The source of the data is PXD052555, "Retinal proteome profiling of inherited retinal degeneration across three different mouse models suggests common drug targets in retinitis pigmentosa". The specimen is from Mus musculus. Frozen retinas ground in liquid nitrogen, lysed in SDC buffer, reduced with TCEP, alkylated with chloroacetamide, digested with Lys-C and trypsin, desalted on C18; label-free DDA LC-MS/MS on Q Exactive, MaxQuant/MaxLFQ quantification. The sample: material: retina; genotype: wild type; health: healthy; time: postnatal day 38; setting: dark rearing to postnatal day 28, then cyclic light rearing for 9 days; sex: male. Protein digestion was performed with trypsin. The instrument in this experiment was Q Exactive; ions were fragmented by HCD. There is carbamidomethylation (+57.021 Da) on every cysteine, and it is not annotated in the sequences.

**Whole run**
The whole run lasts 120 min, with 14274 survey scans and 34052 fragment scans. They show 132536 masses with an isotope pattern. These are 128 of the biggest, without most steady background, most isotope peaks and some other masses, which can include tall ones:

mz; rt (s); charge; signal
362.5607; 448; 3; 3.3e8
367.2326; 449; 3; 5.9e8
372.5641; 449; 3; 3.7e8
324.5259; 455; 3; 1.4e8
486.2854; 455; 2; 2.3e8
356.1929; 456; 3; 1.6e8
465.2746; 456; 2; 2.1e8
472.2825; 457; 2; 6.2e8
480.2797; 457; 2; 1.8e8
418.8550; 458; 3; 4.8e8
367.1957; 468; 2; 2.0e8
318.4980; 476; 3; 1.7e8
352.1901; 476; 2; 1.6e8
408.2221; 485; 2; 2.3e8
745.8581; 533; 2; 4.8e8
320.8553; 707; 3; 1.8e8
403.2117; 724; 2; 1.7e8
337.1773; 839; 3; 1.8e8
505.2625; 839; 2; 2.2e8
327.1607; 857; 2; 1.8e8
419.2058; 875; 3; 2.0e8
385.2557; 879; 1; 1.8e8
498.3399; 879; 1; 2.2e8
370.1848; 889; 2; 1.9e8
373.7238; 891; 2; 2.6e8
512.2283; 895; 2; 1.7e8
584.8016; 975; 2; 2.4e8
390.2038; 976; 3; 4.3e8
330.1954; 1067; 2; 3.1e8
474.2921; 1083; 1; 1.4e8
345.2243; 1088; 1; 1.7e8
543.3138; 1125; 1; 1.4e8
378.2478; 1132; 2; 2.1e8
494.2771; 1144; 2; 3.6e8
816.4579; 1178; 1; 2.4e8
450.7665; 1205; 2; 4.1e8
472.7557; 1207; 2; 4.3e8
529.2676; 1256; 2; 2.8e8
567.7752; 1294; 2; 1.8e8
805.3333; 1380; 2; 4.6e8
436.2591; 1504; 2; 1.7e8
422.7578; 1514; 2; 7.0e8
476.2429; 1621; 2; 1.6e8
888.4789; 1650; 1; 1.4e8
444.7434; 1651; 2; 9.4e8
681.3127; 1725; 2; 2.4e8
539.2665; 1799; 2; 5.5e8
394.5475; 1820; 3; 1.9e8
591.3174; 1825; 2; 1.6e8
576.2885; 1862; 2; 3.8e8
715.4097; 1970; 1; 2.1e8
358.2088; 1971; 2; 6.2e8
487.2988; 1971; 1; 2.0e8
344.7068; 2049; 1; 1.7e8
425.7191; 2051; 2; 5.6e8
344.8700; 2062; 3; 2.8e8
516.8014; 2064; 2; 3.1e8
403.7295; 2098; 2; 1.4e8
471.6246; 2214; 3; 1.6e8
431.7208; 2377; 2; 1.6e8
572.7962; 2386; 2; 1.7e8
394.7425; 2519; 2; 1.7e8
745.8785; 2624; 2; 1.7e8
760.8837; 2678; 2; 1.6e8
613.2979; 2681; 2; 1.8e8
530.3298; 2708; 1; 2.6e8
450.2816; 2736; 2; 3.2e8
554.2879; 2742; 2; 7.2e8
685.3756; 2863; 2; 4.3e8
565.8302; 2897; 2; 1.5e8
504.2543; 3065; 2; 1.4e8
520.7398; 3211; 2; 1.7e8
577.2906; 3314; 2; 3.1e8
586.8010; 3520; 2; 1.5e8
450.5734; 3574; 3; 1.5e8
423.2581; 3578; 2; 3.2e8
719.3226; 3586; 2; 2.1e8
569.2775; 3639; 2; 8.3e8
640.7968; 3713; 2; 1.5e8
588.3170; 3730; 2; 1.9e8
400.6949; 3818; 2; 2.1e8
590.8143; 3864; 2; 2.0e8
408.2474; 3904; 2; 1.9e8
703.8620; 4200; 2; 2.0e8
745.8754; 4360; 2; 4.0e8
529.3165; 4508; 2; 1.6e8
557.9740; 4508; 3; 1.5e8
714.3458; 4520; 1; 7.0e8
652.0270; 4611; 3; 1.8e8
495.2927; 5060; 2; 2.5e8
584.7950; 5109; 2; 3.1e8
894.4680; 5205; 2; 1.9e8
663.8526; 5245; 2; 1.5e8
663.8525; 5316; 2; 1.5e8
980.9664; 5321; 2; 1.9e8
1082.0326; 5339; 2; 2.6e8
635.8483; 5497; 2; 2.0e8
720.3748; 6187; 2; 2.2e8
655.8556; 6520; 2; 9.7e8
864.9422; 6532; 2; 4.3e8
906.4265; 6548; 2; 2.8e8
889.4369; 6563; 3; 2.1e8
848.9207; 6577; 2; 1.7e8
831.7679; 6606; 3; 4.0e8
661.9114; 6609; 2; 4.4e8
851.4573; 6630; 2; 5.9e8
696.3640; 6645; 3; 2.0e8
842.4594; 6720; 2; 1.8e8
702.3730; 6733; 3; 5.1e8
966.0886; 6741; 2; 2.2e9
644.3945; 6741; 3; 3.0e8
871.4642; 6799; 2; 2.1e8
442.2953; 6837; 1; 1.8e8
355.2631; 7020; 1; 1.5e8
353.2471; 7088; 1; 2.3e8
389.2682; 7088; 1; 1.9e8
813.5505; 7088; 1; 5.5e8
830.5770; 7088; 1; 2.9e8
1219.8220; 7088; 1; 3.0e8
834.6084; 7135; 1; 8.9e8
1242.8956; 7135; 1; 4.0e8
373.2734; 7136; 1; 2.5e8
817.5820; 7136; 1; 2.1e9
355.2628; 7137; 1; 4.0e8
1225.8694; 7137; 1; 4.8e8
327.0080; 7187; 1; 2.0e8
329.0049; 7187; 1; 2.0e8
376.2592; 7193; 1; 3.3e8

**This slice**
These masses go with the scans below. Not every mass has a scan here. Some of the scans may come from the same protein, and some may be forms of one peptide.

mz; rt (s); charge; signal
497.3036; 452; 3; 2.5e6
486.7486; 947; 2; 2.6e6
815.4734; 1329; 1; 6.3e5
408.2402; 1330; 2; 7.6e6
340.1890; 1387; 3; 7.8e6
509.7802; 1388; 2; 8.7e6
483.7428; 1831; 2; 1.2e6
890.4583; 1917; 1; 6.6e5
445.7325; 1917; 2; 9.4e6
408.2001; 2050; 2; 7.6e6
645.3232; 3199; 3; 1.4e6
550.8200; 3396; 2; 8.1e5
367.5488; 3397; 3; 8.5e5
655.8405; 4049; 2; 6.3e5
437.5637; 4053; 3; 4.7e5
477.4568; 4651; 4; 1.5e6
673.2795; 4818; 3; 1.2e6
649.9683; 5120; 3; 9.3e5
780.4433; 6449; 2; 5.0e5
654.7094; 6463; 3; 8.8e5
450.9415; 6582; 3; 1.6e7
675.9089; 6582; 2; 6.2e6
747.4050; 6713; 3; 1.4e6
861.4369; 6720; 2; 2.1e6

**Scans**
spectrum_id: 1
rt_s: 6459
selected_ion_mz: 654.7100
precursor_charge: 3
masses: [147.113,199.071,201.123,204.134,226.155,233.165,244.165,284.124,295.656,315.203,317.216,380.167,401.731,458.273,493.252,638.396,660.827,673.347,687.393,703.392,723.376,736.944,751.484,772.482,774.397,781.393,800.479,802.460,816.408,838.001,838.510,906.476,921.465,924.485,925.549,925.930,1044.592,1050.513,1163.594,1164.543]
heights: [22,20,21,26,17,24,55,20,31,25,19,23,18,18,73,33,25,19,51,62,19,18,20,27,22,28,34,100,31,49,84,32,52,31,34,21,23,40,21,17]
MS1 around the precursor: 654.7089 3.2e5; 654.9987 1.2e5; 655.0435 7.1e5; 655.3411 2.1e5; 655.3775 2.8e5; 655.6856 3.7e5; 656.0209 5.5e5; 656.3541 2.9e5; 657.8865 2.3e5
Candidate sequences:
- ESAPARVVNLSSIAHLIGK [secure]
Explained peaks:
* 147.113 = y1
* 204.134 = y2
* 317.216 = y3
* 638.396 = y6
* 751.484 = y7
* 838.510 = y8
* 925.549 = y9
* 838.001 = y16^2+
* 924.485 = b9
* 199.071 = b2-H2O
* 906.476 = b9-H2O

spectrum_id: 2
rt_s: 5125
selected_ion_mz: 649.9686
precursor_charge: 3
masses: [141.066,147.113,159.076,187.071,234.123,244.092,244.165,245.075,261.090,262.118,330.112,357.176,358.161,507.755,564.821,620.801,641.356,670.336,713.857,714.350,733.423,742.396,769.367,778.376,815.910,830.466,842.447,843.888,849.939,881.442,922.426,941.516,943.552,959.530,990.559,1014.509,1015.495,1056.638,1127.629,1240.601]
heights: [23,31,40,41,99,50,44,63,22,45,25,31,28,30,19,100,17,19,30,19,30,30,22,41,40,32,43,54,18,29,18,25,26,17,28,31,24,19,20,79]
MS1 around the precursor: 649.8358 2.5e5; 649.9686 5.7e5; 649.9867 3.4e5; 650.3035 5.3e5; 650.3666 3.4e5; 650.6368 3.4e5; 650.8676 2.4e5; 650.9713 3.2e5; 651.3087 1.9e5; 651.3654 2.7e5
Candidate sequences:
- NFMESVPEPRPSEWDK [secure]
Explained peaks:
* 147.113 = y1
* 1014.509 = y8
* 507.755 = y8^2+
* 1240.601 = y10
* 620.801 = y10^2+
* 670.336 = y11^2+
* 713.857 = y12^2+
* 778.376 = y13^2+
* 262.118 = b2
* 843.888 = b14^2+
* 769.367 = y13-H2O^2+
* 234.123 = a2
* 261.090 = int. ME

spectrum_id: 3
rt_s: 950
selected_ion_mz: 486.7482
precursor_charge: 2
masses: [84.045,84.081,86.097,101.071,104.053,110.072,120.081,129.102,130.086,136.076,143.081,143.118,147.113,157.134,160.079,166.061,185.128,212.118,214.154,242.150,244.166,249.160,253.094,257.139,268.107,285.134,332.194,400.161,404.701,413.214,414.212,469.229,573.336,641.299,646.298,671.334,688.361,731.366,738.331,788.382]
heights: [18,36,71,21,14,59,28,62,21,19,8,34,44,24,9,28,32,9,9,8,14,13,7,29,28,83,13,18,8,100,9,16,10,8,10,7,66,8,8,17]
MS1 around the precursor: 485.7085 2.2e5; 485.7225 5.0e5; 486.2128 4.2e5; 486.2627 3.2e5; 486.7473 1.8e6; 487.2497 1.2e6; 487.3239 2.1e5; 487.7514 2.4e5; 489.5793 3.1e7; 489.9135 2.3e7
Candidate sequences:
- FHDLQGQK [secure]
Explained peaks:
* 147.113 = y1
* 332.194 = y3
* 573.336 = y5
* 688.361 = y6
* 413.214 = y7^2+
* 285.134 = b2
* 400.161 = b3
* 641.299 = b5
* 129.102 = y1-H2O
* 130.086 = y1-NH3
* 671.334 = y6-NH3
* 404.701 = y7-NH3^2+
* 257.139 = a2
* 214.154 = int. LQ-CO
* 242.150 = int. LQ
* 253.094 = int. HD
* 84.045 = imm. Q-NH3
* 84.081 = imm. K-NH3
* 86.097 = imm. L/I
* 101.071 = imm. Q
* 110.072 = imm. H
* 120.081 = imm. F

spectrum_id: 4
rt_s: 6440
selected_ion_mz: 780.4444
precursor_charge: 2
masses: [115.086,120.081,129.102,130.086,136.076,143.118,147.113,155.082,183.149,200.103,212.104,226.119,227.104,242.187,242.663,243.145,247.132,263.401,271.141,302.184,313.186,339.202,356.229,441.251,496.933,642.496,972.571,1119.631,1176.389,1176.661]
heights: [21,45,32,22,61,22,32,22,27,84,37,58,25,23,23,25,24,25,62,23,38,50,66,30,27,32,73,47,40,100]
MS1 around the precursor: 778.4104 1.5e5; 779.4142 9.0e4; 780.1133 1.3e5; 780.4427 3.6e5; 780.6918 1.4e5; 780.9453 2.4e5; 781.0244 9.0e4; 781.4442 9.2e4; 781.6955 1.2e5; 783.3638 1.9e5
Candidate sequences:
- AGAALGFGTDNVILIK [probable]
Explained peaks:
* 147.113 = y1
* 972.571 = y9
* 1119.631 = y10
* 1176.661 = y11
* 200.103 = b3
* 271.141 = b4
* 441.251 = b6
* 129.102 = y1-H2O
* 130.086 = y1-NH3
* 242.187 = y2-H2O
* 243.145 = a4
* 313.186 = int. GAAL
* 120.081 = imm. F

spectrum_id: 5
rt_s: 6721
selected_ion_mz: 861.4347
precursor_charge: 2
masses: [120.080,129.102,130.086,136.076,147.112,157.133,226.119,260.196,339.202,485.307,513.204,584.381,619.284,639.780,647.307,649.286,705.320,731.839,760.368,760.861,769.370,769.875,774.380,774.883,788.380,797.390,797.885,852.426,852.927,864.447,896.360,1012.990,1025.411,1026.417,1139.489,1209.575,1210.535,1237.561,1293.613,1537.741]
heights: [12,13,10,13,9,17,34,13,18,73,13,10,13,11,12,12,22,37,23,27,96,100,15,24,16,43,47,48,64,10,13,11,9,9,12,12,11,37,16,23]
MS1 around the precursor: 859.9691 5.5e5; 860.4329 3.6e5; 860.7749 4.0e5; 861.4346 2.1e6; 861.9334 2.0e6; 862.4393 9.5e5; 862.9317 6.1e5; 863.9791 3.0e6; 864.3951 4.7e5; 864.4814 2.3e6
Candidate sequences:
- ALPFWNEEIVPQIK and a calcium ion in place of two protons (+37.947 Da), position not fixed by the fragments [probable]
Explained peaks:
* 147.112 = y1
* 260.196 = y2
* 485.307 = y4
* 584.381 = y5
* 864.447 = y7
* 1293.613 = y10
* 647.307 = y10^2+
* 1537.741 = y12
* 769.370 = y12^2+
* 1025.411 = b8
* 1237.561 = b10
* 129.102 = y1-H2O
* 130.086 = y1-NH3
* 760.368 = y12-H2O^2+
* 760.861 = y12-NH3^2+
* 157.133 = a2
* 852.426 = precursor-H2O^2+
* 852.927 = precursor-NH3^2+
* 226.119 = int. PQ
* 339.202 = int. PQI
* 120.080 = imm. F
* 769.875 = y12^2+ isotope
* 1026.417 = b8 isotope

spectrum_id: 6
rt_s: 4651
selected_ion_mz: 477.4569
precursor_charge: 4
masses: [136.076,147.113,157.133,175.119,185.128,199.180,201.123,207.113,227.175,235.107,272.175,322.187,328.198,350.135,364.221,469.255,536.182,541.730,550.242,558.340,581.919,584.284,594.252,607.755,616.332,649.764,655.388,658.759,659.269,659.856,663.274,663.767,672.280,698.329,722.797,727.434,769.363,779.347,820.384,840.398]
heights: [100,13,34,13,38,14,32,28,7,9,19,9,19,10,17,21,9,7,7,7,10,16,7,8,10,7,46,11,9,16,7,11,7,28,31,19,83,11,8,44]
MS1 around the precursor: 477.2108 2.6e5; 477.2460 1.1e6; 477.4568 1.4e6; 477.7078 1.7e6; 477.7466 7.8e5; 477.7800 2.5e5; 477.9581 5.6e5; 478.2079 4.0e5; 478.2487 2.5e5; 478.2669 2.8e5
Candidate sequences:
- YADLTEDQLPSCESLK and a calcium ion in place of two protons (+37.947 Da), position not fixed by the fragments [uncertain]
Explained peaks:
* 147.113 = y1
* 820.384 = y7
* 607.755 = y10^2+
* 672.280 = y11^2+
* 722.797 = y12^2+
* 779.347 = y13^2+
* 235.107 = b2
* 350.135 = b3
* 663.274 = y11-H2O^2+
* 663.767 = y11-NH3^2+
* 207.113 = a2
* 136.076 = imm. Y

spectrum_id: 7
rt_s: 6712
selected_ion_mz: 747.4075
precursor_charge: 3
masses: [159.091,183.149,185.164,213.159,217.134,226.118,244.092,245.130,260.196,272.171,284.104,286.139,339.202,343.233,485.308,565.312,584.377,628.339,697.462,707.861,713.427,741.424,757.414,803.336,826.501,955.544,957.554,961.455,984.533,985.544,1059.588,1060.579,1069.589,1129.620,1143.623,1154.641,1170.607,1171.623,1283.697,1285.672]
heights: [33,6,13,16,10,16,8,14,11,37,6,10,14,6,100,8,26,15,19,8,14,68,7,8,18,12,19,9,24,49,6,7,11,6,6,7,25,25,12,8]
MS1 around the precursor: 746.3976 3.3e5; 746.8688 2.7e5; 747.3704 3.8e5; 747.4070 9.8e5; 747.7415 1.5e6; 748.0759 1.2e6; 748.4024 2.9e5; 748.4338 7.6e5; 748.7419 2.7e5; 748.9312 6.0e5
Relative to scan 5, the neutral mass is about 518.35 Da heavier. Recurring here: that scan's y2, y4 and y5.
Candidate sequences:
- DTIARALPFWNEEIVPQIK [secure]
Explained peaks:
* 260.196 = y2
* 485.308 = y4
* 584.377 = y5
* 697.462 = y6
* 826.501 = y7
* 955.544 = y8
* 1069.589 = y9
* 628.339 = b6
* 741.424 = b7
* 985.544 = b9
* 1171.623 = b10
* 1285.672 = b11
* 707.861 = b12^2+
* 713.427 = a7
* 957.554 = a9
* 1143.623 = a10
* 185.164 = int. IV-CO
* 213.159 = int. IV
* 217.134 = int. PF-CO
* 226.118 = int. PQ
* 244.092 = int. NE
* 245.130 = int. PF
* 339.202 = int. PQI
* 803.336 = int. PFWNEE
* 159.091 = imm. W

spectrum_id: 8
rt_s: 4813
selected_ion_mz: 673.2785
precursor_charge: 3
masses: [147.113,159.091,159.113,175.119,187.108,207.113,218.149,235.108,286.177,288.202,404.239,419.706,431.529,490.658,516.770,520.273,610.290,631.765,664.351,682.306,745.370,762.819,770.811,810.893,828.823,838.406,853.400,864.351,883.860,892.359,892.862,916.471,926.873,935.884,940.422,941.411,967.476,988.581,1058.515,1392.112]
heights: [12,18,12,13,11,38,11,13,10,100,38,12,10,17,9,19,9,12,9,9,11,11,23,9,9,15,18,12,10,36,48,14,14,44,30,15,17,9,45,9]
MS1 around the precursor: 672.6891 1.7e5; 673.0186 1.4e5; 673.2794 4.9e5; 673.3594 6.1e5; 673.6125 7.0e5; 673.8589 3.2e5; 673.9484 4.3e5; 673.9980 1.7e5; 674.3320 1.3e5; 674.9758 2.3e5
Candidate sequences:
- FSGWYDADLSPAGHEEAK with a calcium ion in place of two protons (+37.947 Da); the site is not settled [uncertain]
Explained peaks:
* 147.113 = y1
* 218.149 = y2
* 838.406 = y8
* 419.706 = y8^2+
* 631.765 = y12^2+
* 770.811 = y14^2+
* 892.359 = y16^2+
* 935.884 = y17^2+
* 235.108 = b2
* 883.860 = y16-NH3^2+
* 926.873 = y17-H2O^2+
* 207.113 = a2
* 159.091 = imm. W
* 892.862 = y16^2+ isotope

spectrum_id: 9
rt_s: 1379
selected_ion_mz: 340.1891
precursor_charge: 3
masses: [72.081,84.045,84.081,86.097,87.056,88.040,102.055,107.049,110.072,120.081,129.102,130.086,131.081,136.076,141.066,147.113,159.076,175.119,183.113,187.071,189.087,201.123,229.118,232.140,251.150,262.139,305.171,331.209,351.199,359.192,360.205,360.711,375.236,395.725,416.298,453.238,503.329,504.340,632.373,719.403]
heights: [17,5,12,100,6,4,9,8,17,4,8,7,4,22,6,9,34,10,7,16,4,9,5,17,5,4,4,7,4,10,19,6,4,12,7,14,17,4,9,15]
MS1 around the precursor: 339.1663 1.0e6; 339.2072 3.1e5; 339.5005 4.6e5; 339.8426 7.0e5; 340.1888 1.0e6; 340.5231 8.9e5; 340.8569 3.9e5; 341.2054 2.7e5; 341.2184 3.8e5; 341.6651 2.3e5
Candidate sequences:
- LDASESLRK [secure]
Explained peaks:
* 147.113 = y1
* 416.298 = y3
* 503.329 = y4
* 632.373 = y5
* 719.403 = y6
* 360.205 = y6^2+
* 395.725 = y7^2+
* 453.238 = y8^2+
* 229.118 = b2
* 129.102 = y1-H2O
* 130.086 = y1-NH3
* 351.199 = y6-H2O^2+
* 201.123 = a2
* 131.081 = int. AS-CO
* 141.066 = int. AS-H2O
* 159.076 = int. AS
* 187.071 = int. DA
* 84.045 = imm. E-H2O
* 84.081 = imm. K-NH3
* 86.097 = imm. L/I
* 88.040 = imm. D
* 102.055 = imm. E

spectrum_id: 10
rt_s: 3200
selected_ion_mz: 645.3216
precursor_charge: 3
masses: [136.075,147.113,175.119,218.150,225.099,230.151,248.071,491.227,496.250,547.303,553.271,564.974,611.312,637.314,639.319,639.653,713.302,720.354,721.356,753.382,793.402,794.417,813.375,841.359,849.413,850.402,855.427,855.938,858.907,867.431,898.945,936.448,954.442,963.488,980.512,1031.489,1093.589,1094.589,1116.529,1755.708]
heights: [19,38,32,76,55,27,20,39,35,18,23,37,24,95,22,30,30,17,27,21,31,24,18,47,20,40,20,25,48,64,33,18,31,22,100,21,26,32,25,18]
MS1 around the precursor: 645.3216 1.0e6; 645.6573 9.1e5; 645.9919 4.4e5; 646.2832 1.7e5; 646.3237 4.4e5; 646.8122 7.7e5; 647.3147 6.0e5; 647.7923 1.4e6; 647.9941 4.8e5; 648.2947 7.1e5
Candidate sequences:
- HSSLAGCQIINYRTDAK [secure]
Explained peaks:
* 147.113 = y1
* 218.150 = y2
* 753.382 = y6
* 867.431 = y7
* 980.512 = y8
* 1093.589 = y9
* 547.303 = y9^2+
* 855.427 = y15^2+
* 898.945 = y16^2+
* 225.099 = b2
* 496.250 = b5
* 553.271 = b6
* 713.302 = b7
* 841.359 = b8
* 954.442 = b9
* 858.907 = b15^2+
* 849.413 = y7-H2O
* 850.402 = y7-NH3
* 963.488 = y8-NH3
* 639.319 = precursor-H2O^3+
* 639.653 = precursor-NH3^3+
* 136.075 = imm. Y
* 1094.589 = y9 isotope

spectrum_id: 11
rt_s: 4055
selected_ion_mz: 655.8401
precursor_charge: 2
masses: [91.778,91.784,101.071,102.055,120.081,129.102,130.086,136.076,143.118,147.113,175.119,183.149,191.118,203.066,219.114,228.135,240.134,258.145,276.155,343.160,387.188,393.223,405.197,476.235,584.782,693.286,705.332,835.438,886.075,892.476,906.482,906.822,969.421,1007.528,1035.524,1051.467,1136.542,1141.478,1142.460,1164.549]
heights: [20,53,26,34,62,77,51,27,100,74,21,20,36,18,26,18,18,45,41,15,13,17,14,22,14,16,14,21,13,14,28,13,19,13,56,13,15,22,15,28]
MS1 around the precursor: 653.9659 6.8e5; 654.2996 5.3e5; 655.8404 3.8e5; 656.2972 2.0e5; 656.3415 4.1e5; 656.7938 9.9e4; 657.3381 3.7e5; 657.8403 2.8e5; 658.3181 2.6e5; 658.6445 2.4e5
Candidate sequences:
- AFAERFLAEEK [secure]
Explained peaks:
* 147.113 = y1
* 276.155 = y2
* 405.197 = y3
* 476.235 = y4
* 219.114 = b2
* 835.438 = b7
* 906.482 = b8
* 1035.524 = b9
* 129.102 = y1-H2O
* 130.086 = y1-NH3
* 258.145 = y2-H2O
* 387.188 = y3-H2O
* 705.332 = b6-NH3
* 191.118 = a2
* 1007.528 = a9
* 102.055 = imm. E
* 120.081 = imm. F

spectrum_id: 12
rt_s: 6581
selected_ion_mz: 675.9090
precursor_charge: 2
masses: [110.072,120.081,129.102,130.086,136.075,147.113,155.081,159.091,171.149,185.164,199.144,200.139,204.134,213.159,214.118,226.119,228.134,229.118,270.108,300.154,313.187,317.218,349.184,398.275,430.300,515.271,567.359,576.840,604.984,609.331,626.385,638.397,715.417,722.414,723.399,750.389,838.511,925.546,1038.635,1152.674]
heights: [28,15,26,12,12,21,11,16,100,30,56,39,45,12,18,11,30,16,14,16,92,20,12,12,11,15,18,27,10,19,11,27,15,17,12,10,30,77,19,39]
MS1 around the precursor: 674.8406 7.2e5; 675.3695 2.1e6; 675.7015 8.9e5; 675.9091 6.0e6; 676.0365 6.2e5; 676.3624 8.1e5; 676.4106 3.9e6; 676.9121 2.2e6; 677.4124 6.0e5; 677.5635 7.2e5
Compared with scan 1, the neutral mass is about 611.30 Da lighter. Shared peaks include that scan's y1, y2, y3, y6, y8 and y9. Shifted by that mass: that scan's b9 to 313.187 (b3 here).
Candidate sequences:
- VVNLSSIAHLIGK [secure]
Explained peaks:
* 147.113 = y1
* 204.134 = y2
* 317.218 = y3
* 430.300 = y4
* 567.359 = y5
* 638.397 = y6
* 838.511 = y8
* 925.546 = y9
* 1038.635 = y10
* 1152.674 = y11
* 576.840 = y11^2+
* 199.144 = b2
* 313.187 = b3
* 129.102 = y1-H2O
* 130.086 = y1-NH3
* 171.149 = a2
* 200.139 = int. NL-CO
* 214.118 = int. VN
* 228.134 = int. NL
* 110.072 = imm. H

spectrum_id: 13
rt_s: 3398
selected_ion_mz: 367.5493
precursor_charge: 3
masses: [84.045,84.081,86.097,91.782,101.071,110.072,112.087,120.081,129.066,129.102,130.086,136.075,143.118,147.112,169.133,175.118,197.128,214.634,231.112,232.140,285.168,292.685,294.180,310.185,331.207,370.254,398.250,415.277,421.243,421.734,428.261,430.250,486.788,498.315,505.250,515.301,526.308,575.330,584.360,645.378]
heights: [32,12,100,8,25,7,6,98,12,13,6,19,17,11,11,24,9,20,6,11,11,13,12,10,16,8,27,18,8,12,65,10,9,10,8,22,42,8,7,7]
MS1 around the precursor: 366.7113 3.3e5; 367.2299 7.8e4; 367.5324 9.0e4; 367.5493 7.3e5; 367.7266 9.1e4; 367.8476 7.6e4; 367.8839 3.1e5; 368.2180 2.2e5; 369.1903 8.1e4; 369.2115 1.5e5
Candidate sequences:
- RAGLQFPVGR [secure]
Explained peaks:
* 175.118 = y1
* 232.140 = y2
* 331.207 = y3
* 428.261 = y4
* 214.634 = y4^2+
* 575.330 = y5
* 285.168 = b3
* 398.250 = b4
* 526.308 = b5
* 370.254 = a4
* 498.315 = a5
* 129.066 = int. AG
* 169.133 = int. PV-CO
* 197.128 = int. PV
* 84.045 = imm. Q-NH3
* 86.097 = imm. L/I
* 101.071 = imm. Q
* 112.087 = imm. R-NH3
* 120.081 = imm. F

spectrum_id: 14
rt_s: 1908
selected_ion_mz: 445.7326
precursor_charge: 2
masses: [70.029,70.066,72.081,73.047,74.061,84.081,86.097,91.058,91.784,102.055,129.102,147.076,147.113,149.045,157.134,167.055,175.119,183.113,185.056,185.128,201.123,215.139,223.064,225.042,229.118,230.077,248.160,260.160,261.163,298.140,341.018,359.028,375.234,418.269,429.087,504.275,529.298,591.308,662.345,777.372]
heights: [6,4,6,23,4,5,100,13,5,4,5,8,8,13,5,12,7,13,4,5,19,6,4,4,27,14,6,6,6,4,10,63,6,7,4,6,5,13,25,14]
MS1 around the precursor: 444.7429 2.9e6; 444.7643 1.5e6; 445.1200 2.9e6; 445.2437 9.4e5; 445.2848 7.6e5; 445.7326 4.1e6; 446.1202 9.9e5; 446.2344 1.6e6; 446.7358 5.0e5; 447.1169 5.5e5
Against scan 9, the neutral mass is about 128.09 Da lighter. Recurring here: scan 9's b2. Moved by the same mass: scan 9's y4 to 375.234 (y3 here), y5 to 504.275 (y4 here), y6 to 591.308 (y5 here).
Candidate sequences:
- LDASESLR [secure]
Explained peaks:
* 175.119 = y1
* 375.234 = y3
* 504.275 = y4
* 591.308 = y5
* 662.345 = y6
* 777.372 = y7
* 229.118 = b2
* 201.123 = a2
* 86.097 = imm. L/I
* 102.055 = imm. E

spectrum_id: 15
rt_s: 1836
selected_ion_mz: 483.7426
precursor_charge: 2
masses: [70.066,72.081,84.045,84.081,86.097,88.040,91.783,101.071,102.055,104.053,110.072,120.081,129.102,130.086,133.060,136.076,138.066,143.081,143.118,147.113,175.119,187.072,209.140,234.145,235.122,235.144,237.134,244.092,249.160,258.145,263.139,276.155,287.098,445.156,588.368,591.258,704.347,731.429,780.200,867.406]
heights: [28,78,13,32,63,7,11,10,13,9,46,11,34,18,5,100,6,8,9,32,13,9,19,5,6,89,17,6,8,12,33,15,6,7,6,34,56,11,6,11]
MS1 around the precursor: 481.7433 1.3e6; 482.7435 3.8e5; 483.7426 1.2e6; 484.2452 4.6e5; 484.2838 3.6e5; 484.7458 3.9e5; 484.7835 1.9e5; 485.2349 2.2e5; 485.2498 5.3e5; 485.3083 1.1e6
Candidate sequences:
- VYIGEEEK [secure]
Explained peaks:
* 147.113 = y1
* 276.155 = y2
* 591.258 = y5
* 704.347 = y6
* 867.406 = y7
* 263.139 = b2
* 129.102 = y1-H2O
* 130.086 = y1-NH3
* 258.145 = y2-H2O
* 235.144 = a2
* 187.072 = int. GE
* 445.156 = int. GEEE
* 72.081 = imm. V
* 84.045 = imm. E-H2O
* 84.081 = imm. K-NH3
* 86.097 = imm. L/I
* 102.055 = imm. E
* 136.076 = imm. Y

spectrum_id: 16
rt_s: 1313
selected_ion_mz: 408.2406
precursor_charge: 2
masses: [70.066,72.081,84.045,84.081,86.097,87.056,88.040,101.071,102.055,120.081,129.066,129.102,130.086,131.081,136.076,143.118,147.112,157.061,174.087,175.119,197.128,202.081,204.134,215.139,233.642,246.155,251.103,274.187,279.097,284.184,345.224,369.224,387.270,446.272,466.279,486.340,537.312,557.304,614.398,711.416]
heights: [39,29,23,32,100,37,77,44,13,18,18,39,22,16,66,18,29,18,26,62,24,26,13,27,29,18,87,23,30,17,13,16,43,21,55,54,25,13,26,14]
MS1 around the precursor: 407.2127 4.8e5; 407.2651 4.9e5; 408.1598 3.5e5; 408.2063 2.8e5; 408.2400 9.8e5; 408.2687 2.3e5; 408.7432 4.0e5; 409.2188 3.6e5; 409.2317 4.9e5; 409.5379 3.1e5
Candidate sequences:
- NSQVLVR [secure]
Explained peaks:
* 175.119 = y1
* 274.187 = y2
* 387.270 = y3
* 486.340 = y4
* 614.398 = y5
* 202.081 = b2
* 87.056 = a1
* 174.087 = a2
* 72.081 = imm. V
* 84.045 = imm. Q-NH3
* 86.097 = imm. L/I
* 101.071 = imm. Q

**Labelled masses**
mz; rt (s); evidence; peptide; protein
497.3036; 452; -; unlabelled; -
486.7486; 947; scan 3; FHDLQGQK; Rdh12
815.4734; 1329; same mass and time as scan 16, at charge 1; NSQVLVR; Rdh12
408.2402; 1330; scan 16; NSQVLVR; Rdh12
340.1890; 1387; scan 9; LDASESLRK; Cltc
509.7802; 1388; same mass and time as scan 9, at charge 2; LDASESLRK; Cltc
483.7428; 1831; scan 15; VYIGEEEK; Pip4k2c
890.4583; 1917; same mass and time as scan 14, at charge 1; LDASESLR; Cltc
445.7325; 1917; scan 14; LDASESLR; Cltc
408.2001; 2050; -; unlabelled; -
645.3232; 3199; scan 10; HSSLAGCQIINYRTDAK; Cltc
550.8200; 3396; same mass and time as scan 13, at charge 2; RAGLQFPVGR; H2ax (or a close relative)
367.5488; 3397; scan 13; RAGLQFPVGR; H2ax (or a close relative)
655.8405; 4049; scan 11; AFAERFLAEEK; Rdh12
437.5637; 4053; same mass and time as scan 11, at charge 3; AFAERFLAEEK; Rdh12
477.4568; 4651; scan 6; YADLTEDQLPSCESLK, carrying a calcium ion in place of two protons (+37.947 Da) at an undetermined site (only a guess); Pgam1, if the peptide is right
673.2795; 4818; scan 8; FSGWYDADLSPAGHEEAK with a calcium ion in place of two protons (+37.947 Da); the site is not settled (only a guess); Pgam1, if the peptide is right
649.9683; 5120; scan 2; NFMESVPEPRPSEWDK; Epb41
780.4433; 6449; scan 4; AGAALGFGTDNVILIK; Gad1
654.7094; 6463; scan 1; ESAPARVVNLSSIAHLIGK; Rdh12
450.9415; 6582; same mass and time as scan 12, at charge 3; VVNLSSIAHLIGK; Rdh12
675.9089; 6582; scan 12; VVNLSSIAHLIGK; Rdh12
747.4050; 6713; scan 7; DTIARALPFWNEEIVPQIK; Pgam1
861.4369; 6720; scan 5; ALPFWNEEIVPQIK with a calcium ion in place of two protons (+37.947 Da); the site is not settled; Pgam1

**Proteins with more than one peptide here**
- Scans 1, 3, 11, 12 and 16: 5 peptides of Retinol dehydrogenase 12 (Rdh12, Q8BYK4). These scans cover residues 89-95, 107-117, 164-182 and 185-192 of its 316 residues.
- Scans 5 and 7: 2 peptides of Phosphoglycerate mutase 1 (Pgam1, Q9DBJ1). These scans cover residues 158-176 of its 254 residues. Scans 6 and 8 may belong here too.
- Scans 9, 10 and 14: 3 peptides of Clathrin heavy chain 1 (Cltc, Q68FD5). These scans cover residues 145-161 and 1613-1621 of its 1675 residues.